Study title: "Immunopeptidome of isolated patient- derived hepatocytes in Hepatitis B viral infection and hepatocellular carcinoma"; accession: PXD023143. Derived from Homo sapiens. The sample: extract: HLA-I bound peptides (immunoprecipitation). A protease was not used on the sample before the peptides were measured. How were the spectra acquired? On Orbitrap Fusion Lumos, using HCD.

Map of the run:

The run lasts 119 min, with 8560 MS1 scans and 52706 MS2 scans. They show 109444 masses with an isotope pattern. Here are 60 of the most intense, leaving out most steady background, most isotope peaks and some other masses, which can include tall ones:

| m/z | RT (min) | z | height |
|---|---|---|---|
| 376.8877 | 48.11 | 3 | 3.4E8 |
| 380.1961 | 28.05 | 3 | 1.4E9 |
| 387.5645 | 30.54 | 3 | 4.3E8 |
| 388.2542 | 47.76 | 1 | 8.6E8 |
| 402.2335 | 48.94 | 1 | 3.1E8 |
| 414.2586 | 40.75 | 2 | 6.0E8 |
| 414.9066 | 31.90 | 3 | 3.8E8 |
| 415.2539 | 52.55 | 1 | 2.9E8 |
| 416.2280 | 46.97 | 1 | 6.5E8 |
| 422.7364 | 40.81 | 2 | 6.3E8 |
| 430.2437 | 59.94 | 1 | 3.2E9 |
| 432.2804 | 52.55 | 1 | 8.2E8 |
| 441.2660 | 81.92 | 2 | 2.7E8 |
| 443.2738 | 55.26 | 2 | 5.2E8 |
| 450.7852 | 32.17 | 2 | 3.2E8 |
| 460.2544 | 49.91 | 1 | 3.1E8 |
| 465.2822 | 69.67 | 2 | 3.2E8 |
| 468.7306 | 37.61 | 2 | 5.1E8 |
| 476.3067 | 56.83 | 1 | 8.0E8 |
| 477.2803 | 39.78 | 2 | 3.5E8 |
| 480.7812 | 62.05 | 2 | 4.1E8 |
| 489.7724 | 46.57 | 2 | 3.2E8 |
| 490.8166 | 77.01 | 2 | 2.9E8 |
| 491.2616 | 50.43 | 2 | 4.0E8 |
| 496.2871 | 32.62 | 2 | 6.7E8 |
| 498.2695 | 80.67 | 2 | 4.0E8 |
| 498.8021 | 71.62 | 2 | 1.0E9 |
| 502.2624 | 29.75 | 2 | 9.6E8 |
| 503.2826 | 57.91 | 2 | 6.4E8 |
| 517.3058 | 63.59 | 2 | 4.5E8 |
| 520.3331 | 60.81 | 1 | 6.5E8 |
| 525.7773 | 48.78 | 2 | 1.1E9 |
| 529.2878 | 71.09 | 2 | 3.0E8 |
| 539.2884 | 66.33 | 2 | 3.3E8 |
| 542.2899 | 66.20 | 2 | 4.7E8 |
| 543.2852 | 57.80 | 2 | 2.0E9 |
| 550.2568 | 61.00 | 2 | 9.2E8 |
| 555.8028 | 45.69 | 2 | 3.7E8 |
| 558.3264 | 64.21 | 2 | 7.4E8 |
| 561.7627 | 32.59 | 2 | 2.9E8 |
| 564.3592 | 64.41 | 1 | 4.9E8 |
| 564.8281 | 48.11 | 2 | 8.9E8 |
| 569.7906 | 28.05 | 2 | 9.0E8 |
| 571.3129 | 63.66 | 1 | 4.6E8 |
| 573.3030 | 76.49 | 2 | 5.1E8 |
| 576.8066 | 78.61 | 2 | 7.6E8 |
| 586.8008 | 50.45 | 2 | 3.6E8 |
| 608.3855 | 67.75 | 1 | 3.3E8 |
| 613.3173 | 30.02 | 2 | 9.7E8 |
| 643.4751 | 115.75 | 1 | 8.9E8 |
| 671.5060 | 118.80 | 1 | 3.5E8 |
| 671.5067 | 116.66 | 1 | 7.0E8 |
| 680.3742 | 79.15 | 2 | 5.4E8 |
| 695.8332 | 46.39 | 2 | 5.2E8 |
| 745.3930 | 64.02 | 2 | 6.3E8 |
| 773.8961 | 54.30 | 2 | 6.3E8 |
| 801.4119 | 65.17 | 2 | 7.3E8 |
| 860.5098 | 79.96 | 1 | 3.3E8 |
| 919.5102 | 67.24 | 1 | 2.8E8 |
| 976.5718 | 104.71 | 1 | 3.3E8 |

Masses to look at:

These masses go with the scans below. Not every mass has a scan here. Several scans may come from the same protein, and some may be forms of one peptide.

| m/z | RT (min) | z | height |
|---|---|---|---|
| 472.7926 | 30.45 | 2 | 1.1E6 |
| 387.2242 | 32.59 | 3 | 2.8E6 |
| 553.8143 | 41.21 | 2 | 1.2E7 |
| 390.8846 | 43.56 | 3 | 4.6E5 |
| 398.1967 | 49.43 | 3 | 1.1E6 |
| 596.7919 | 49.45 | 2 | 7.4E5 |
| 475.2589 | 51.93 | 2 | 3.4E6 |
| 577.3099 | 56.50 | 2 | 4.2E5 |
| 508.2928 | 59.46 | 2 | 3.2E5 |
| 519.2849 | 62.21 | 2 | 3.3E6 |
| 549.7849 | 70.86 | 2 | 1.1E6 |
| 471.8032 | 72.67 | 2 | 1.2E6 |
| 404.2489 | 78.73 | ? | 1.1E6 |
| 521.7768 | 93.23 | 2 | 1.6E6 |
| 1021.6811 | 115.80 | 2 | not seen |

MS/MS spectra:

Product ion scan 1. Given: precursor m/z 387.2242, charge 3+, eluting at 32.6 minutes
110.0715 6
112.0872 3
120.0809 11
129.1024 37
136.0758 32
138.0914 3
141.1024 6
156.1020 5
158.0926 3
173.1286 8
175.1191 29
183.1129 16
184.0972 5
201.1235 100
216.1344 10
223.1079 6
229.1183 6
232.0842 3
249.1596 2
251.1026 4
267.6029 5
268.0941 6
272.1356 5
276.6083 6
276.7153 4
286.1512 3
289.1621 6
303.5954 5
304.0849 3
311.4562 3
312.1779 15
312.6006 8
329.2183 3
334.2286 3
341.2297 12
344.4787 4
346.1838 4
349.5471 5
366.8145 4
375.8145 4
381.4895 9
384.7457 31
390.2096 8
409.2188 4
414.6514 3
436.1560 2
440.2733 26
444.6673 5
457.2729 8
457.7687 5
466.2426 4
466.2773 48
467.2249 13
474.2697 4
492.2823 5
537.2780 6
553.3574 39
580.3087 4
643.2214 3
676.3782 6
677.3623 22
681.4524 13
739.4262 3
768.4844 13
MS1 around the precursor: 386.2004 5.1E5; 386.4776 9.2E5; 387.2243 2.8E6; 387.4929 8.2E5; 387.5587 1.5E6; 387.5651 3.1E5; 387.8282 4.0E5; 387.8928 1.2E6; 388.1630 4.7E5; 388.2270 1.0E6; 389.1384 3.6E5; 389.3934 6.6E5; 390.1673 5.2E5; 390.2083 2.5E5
Proposed sequence: DLYSKLKHR (99%)
From: USP6 N-terminal-like protein (USP6NL, Q92738)
Assignments: 175.12 y1, 312.18 y2, 440.27 y3, 553.36 y4, 681.45 y5, 341.23 y5^2, 768.48 y6, 384.75 y6^2, 466.28 y7^2, 229.12 b2, 158.09 y1-NH3, 457.27 y7-H2O^2, 457.77 y7-NH3^2, 201.12 a2, 216.13 internal SK, 223.11 internal YS-CO, 251.10 internal YS, 329.22 internal SKL, 492.28 internal LYSK, 110.07 immonium H, 112.09 immonium R-NH3, 136.08 immonium Y

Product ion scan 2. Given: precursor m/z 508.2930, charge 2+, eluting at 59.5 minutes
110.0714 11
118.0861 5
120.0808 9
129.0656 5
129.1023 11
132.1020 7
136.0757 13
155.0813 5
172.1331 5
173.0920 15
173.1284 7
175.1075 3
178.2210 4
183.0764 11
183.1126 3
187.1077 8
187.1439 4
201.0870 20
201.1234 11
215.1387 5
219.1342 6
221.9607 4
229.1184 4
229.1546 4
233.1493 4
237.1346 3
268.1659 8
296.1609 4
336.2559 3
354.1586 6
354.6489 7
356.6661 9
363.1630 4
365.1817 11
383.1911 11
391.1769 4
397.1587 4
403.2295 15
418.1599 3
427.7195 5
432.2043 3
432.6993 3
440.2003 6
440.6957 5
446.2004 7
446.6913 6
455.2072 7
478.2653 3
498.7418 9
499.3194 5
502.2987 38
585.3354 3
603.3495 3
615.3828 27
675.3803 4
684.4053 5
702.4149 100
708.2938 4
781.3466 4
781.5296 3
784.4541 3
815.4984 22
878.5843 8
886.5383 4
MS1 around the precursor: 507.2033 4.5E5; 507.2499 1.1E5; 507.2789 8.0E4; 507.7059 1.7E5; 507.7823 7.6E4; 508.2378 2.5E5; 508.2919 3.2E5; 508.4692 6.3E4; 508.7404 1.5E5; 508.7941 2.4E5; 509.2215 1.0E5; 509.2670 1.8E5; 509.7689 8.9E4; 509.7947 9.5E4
Proposed sequence: EAISLVREV (99%)
From: Adenylate cyclase type 5 (ADCY5, O95622) (or a close relative)
Assignments: 118.09 y1, 403.23 y3, 502.30 y4, 615.38 y5, 702.41 y6, 815.50 y7, 886.54 y8, 201.09 b2, 229.12 y2-H2O, 684.41 y6-H2O, 183.08 b2-H2O, 296.16 b3-H2O, 383.19 b4-H2O, 173.09 a2, 173.13 internal IS-CO, 183.11 internal IS-H2O, 201.12 internal IS

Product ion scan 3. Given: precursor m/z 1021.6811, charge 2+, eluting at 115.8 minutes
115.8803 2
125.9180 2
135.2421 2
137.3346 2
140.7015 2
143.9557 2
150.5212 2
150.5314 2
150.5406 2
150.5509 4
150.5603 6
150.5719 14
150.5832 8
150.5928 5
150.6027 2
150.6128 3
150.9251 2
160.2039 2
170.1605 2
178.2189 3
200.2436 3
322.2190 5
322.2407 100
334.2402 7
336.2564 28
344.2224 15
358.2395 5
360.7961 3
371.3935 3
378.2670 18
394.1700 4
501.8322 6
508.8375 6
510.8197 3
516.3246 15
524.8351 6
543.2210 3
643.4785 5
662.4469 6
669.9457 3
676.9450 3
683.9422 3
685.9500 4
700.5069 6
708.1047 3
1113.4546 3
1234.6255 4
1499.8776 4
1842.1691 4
Proposed sequence: no peptide assigned

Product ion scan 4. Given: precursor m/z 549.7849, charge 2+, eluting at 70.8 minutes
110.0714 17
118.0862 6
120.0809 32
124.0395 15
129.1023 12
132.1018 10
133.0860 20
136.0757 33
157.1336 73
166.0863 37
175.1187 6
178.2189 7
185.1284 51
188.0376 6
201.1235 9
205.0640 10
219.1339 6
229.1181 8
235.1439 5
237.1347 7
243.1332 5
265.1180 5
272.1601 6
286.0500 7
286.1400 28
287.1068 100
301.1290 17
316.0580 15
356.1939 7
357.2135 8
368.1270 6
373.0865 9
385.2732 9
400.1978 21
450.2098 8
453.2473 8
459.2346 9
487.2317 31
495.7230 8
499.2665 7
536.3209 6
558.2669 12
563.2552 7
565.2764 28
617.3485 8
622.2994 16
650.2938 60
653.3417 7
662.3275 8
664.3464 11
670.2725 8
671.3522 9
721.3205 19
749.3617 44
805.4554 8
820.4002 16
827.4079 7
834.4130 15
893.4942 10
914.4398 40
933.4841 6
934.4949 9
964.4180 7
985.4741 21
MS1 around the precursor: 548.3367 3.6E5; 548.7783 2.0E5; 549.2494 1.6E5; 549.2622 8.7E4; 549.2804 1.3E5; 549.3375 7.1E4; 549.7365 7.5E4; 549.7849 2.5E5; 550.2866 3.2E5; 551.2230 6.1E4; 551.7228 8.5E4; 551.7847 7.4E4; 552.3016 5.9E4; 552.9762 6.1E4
Proposed sequence: LASYVHYVF (99%)
From: Dedicator of cytokinesis protein 8 (DOCK8, Q8NF50)
Assignments: 166.09 y1, 565.28 y4, 664.35 y5, 827.41 y6, 914.44 y7, 985.47 y8, 185.13 b2, 272.16 b3, 671.35 b6, 834.41 b7, 933.48 b8, 653.34 b6-H2O, 157.13 a2, 400.20 internal YVH, 487.23 internal SYVH, 499.27 internal VHYV, 110.07 immonium H, 120.08 immonium F, 136.08 immonium Y

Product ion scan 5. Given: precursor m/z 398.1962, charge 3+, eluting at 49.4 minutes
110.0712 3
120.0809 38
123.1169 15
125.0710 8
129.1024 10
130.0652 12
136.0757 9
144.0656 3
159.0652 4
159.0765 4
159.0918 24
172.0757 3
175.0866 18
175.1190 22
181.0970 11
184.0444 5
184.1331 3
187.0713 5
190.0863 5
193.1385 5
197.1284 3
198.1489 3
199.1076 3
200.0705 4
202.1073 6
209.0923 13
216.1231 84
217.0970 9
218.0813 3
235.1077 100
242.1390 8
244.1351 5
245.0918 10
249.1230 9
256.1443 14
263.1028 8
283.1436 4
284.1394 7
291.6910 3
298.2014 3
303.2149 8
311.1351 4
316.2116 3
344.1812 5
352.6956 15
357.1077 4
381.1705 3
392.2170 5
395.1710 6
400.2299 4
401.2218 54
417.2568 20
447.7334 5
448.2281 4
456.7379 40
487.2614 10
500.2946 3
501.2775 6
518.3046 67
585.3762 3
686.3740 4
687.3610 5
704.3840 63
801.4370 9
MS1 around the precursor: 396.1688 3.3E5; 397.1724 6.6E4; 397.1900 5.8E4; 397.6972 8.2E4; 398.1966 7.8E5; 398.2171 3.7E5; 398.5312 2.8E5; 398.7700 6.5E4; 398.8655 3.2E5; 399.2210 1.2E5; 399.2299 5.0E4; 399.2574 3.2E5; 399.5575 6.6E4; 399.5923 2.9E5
Proposed sequence: DFEPWTNKR (99%)
From: VPS35 endosomal protein-sorting factor-like (VPS35L, Q7Z3J2)
Assignments: 175.12 y1, 303.21 y2, 417.26 y3, 518.30 y4, 704.38 y5, 352.70 y5^2, 801.44 y6, 401.22 y6^2, 263.10 b2, 400.23 y3-NH3, 500.29 y4-H2O, 501.28 y4-NH3, 686.37 y5-H2O, 687.36 y5-NH3, 344.18 y5-NH3^2, 392.22 y6-H2O^2, 456.74 y7-H2O^2, 245.09 b2-H2O, 235.11 a2, 256.14 internal PW-CO, 284.14 internal PW, 120.08 immonium F, 159.09 immonium W

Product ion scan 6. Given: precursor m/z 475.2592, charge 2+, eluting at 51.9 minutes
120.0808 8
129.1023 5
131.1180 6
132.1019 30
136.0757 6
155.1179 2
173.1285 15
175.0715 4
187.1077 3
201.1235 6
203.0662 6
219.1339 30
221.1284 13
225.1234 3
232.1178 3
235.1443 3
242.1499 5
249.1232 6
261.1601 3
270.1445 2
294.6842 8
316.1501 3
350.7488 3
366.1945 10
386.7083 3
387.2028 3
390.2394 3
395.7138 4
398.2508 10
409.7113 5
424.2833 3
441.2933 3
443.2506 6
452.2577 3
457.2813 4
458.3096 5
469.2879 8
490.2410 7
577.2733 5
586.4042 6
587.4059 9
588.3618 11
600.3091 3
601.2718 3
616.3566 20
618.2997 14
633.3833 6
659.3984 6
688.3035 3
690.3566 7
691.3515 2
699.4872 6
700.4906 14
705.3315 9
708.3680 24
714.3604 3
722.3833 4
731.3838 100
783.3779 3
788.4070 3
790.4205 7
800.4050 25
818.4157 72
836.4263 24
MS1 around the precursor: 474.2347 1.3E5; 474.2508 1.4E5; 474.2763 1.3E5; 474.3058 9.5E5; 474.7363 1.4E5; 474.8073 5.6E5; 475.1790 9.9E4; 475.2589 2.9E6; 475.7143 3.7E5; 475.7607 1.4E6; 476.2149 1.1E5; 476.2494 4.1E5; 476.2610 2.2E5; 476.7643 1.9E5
Proposed sequence: LQRAFDSI (98%)
From: Dedicator of cytokinesis protein 8 (DOCK8, Q8NF50)
Assignments: 132.10 y1, 219.13 y2, 708.37 y6, 836.43 y7, 242.15 b2, 398.25 b3, 469.29 b4, 235.14 b4^2, 616.36 b5, 731.38 b6, 366.19 b6^2, 818.42 b7, 409.71 b7^2, 201.12 y2-H2O, 316.15 y3-H2O, 690.36 y6-H2O, 225.12 b2-NH3, 452.26 b4-NH3, 714.36 b6-NH3, 800.41 b7-H2O, 441.29 a4, 588.36 a5, 790.42 a7, 175.07 internal DS-CO, 203.07 internal DS, 490.24 internal RAFD, 120.08 immonium F

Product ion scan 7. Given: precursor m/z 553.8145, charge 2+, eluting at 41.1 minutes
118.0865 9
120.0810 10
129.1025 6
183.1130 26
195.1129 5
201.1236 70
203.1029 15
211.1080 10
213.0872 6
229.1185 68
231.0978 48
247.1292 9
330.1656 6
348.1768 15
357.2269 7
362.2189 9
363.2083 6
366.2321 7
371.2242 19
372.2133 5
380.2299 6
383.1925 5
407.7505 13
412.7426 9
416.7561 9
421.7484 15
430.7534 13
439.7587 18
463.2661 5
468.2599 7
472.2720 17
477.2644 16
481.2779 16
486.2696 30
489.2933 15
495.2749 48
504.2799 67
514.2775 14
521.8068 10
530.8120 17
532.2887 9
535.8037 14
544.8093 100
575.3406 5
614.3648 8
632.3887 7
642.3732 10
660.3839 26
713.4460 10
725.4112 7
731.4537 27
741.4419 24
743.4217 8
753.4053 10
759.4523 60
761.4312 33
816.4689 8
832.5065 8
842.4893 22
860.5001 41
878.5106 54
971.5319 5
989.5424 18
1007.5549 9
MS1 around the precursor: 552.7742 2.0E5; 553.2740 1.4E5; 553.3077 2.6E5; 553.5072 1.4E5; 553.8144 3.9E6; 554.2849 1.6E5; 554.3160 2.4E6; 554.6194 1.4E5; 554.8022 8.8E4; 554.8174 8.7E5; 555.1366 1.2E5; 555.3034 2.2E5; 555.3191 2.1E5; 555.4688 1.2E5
Proposed sequence: EVFRKVTEV (99%)
From: Solute carrier family 41 member 2 (SLC41A2, Q96JW4)
Assignments: 118.09 y1, 247.13 y2, 348.18 y3, 575.34 y5, 878.51 y7, 439.76 y7^2, 489.29 y8^2, 229.12 b2, 532.29 b4, 660.38 b5, 759.45 b6, 380.23 b6^2, 860.50 b7, 430.75 b7^2, 989.54 b8, 495.27 b8^2, 330.17 y3-H2O, 211.11 b2-H2O, 514.28 b4-H2O, 642.37 b5-H2O, 741.44 b6-H2O, 371.22 b6-H2O^2, 842.49 b7-H2O, 421.75 b7-H2O^2, 971.53 b8-H2O, 486.27 b8-H2O^2, 201.12 a2, 632.39 a5, 731.45 a6, 832.51 a7, 544.81 prec-H2O^2, 203.10 internal TE-CO, 213.09 internal TE-H2O, 231.10 internal TE, 120.08 immonium F

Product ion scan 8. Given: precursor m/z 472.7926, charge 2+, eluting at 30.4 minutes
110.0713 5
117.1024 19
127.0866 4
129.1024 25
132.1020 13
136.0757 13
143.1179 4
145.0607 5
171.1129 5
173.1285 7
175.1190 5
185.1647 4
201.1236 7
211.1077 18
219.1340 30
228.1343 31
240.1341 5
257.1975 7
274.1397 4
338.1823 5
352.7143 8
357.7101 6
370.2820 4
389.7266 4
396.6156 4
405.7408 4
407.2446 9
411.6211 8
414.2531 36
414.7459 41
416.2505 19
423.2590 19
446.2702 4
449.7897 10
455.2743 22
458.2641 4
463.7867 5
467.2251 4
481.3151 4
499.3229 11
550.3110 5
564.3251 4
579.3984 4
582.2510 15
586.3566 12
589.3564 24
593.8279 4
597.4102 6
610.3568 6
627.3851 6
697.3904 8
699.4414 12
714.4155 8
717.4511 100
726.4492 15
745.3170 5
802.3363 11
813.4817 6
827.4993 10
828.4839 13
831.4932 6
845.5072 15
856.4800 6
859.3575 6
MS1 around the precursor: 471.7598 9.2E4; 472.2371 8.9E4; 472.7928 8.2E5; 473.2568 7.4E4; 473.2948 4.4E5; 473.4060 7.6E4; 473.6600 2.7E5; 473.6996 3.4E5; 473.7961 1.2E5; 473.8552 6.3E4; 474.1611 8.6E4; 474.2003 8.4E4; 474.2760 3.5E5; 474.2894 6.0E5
Proposed sequence: VQKKLESI (99%)
From: Probable ATP-dependent RNA helicase DDX10 (DDX10, Q13206)
Assignments: 132.10 y1, 219.13 y2, 589.36 y5, 717.45 y6, 845.51 y7, 423.26 y7^2, 228.13 b2, 597.41 b5, 726.45 b6, 813.48 b7, 407.24 b7^2, 201.12 y2-H2O, 699.44 y6-H2O, 827.50 y7-H2O, 828.48 y7-NH3, 414.25 y7-H2O^2, 414.75 y7-NH3^2, 211.11 b2-NH3, 579.40 b5-H2O, 463.79 prec-H2O^2, 257.20 internal KK, 370.28 internal KKL, 458.26 internal KLES, 499.32 internal KKLE

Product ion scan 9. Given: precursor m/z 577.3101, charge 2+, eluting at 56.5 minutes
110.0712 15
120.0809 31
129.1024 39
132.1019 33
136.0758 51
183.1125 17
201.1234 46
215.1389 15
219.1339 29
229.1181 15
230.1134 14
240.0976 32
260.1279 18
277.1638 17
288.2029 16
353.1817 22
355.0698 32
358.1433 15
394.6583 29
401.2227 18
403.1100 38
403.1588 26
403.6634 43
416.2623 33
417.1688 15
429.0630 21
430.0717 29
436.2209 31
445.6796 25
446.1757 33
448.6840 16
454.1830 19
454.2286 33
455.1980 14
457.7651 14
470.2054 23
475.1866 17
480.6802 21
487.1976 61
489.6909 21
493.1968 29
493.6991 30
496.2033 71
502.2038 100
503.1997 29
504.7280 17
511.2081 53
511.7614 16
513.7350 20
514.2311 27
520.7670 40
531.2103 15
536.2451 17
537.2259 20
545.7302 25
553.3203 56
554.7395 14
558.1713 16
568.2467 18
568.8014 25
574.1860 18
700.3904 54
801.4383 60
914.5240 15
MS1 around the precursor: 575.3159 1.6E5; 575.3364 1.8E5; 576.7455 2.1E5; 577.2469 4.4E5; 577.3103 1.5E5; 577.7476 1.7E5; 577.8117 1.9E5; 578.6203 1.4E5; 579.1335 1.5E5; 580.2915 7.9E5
Proposed sequence: [Gln->pyro-Glu]-QQLTFHQRI (99%)
From: Zinc finger protein 30 homolog (ZFP30, Q9Y2G7)
Assignments: 132.10 y1, 288.20 y2, 416.26 y3, 553.32 y4, 277.16 y4^2, 700.39 y5, 801.44 y6, 401.22 y6^2, 914.52 y7, 457.77 y7^2, 240.10 b2, 353.18 b3, 454.23 b4, 511.76 b8^2, 436.22 b4-H2O, 568.80 prec-NH3^2, 110.07 immonium H, 120.08 immonium F

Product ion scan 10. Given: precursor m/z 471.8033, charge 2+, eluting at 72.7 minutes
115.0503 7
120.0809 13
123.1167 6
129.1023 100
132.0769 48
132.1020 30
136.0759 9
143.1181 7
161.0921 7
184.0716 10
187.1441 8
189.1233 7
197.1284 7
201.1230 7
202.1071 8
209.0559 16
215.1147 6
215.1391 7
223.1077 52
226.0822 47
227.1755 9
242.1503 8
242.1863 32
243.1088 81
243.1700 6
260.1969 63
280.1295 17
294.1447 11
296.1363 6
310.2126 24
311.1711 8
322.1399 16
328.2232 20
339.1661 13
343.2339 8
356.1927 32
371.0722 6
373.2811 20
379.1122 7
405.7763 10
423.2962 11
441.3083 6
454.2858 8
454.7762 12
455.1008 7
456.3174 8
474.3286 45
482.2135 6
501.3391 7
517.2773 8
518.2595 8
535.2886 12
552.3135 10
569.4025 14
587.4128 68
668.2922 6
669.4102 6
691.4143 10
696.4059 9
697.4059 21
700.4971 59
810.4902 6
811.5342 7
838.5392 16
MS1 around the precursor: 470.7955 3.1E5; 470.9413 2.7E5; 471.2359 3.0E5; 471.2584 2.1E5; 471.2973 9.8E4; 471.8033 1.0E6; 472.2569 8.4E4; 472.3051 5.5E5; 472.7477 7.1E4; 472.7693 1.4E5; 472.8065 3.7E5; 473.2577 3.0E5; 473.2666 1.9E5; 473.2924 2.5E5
Proposed sequence: NQLLTLKI (99%)
From: Tubulin-specific chaperone E (TBCE, Q15813)
Assignments: 132.10 y1, 260.20 y2, 373.28 y3, 474.33 y4, 587.41 y5, 700.50 y6, 243.11 b2, 356.19 b3, 242.19 y2-H2O, 243.17 y2-NH3, 456.32 y4-H2O, 569.40 y5-H2O, 811.53 y7-NH3, 405.78 y7-H2O^2, 226.08 b2-NH3, 339.17 b3-NH3, 552.31 b5-H2O, 215.11 a2, 187.14 internal LT-CO, 197.13 internal LT-H2O, 215.14 internal LT, 227.18 internal LL, 242.15 internal QL, 310.21 internal LLT-H2O, 328.22 internal LLT, 343.23 internal TLK, 441.31 internal LLTL

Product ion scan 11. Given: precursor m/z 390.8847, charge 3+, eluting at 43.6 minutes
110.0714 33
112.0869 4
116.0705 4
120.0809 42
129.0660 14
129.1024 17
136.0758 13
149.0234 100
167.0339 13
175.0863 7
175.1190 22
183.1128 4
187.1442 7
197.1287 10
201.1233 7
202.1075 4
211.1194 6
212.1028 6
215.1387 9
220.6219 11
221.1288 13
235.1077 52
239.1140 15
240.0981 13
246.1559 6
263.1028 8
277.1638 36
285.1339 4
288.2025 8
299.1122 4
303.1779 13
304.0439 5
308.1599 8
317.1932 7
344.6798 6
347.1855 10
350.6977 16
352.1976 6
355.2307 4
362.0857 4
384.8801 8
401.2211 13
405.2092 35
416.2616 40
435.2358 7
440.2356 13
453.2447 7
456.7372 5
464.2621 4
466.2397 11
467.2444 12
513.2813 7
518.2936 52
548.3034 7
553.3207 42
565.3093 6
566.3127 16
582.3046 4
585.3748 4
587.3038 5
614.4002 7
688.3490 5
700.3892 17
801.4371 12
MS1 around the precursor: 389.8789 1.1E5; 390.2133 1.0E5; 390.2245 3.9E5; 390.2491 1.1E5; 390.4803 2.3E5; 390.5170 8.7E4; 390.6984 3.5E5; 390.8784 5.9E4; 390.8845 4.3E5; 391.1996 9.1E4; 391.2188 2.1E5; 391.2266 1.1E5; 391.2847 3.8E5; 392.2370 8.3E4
Against scan 9, the neutral mass is about 17.03 Da heavier. The peaks in common include scan 9's y2, y3, y4, y4^2, y5, y6 and y6^2.
Proposed sequence: QQLTFHQRI (99%)
From: Zinc finger protein 30 homolog (ZFP30, Q9Y2G7)
Assignments: 288.20 y2, 416.26 y3, 553.32 y4, 277.16 y4^2, 700.39 y5, 350.70 y5^2, 801.44 y6, 401.22 y6^2, 513.28 y8-NH3^2, 239.11 b2-H2O, 240.10 b2-NH3, 352.20 b3-H2O, 453.24 b4-H2O, 384.88 prec-H2O^3, 110.07 immonium H, 112.09 immonium R-NH3, 120.08 immonium F

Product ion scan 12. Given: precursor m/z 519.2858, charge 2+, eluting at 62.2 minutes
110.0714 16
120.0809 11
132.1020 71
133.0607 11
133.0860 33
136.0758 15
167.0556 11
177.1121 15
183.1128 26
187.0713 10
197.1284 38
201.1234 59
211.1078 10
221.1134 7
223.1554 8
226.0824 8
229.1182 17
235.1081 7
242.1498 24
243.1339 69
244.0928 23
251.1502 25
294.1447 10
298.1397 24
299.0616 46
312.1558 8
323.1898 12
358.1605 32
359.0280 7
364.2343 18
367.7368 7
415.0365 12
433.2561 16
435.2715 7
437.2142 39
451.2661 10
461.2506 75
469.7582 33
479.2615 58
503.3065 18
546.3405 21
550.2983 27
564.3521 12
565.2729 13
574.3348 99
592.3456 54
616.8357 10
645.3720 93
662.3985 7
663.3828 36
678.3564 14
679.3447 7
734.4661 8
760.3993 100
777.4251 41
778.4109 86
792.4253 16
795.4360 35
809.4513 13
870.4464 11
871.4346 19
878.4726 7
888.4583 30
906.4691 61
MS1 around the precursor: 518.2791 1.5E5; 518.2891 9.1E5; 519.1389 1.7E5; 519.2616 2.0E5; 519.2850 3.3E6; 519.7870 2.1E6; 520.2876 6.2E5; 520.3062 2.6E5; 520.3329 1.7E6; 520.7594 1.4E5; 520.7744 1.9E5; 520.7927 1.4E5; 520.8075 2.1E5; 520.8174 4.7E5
Proposed sequence: EVIHIADQL (99%)
From: Tubulin-specific chaperone E (TBCE, Q15813)
Assignments: 132.10 y1, 809.45 y7, 229.12 b2, 479.26 b4, 592.35 b5, 663.38 b6, 778.41 b7, 906.47 b8, 242.15 y2-H2O, 243.13 y2-NH3, 358.16 y3-NH3, 678.36 y6-H2O, 679.34 y6-NH3, 792.43 y7-NH3, 211.11 b2-H2O, 461.25 b4-H2O, 574.33 b5-H2O, 645.37 b6-H2O, 323.19 b6-H2O^2, 760.40 b7-H2O, 888.46 b8-H2O, 201.12 a2, 451.27 a4, 564.35 a5, 878.47 a8, 187.07 internal AD, 223.16 internal IH-CO, 244.09 internal DQ, 251.15 internal IH, 364.23 internal IHI, 435.27 internal IHIA, 437.21 internal HIAD, 110.07 immonium H

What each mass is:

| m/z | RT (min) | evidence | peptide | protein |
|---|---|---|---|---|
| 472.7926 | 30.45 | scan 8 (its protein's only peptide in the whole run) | VQKKLESI | DDX10 (rests on one peptide) |
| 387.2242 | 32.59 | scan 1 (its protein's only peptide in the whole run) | DLYSKLKHR | USP6NL (rests on one peptide) |
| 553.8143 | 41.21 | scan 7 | EVFRKVTEV | SLC41A2 |
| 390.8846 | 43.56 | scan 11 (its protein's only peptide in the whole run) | QQLTFHQRI | ZFP30 (rests on one peptide) |
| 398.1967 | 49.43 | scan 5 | DFEPWTNKR | VPS35L |
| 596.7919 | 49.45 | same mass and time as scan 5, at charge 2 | DFEPWTNKR | VPS35L |
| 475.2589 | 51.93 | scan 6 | LQRAFDSI | DOCK8 |
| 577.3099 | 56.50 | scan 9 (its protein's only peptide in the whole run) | [Gln->pyro-Glu]-QQLTFHQRI | ZFP30 (rests on one peptide) |
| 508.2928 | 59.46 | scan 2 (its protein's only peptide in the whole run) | EAISLVREV | ADCY5 (or a close relative) (rests on one peptide) |
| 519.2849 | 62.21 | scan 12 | EVIHIADQL | TBCE |
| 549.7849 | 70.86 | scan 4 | LASYVHYVF | DOCK8 |
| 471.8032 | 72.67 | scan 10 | NQLLTLKI | TBCE |
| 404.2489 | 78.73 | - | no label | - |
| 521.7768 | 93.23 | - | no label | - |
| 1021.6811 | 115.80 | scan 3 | no label | - |

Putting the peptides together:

- Scans 4 and 6: 2 peptides of Dedicator of cytokinesis protein 8 (DOCK8, Q8NF50). These scans cover residues 848-856 and 1775-1782 of its 2099 residues.
- Scans 10 and 12: 2 peptides of Tubulin-specific chaperone E (TBCE, Q15813). These scans cover residues 170-178 and 443-450 of its 527 residues.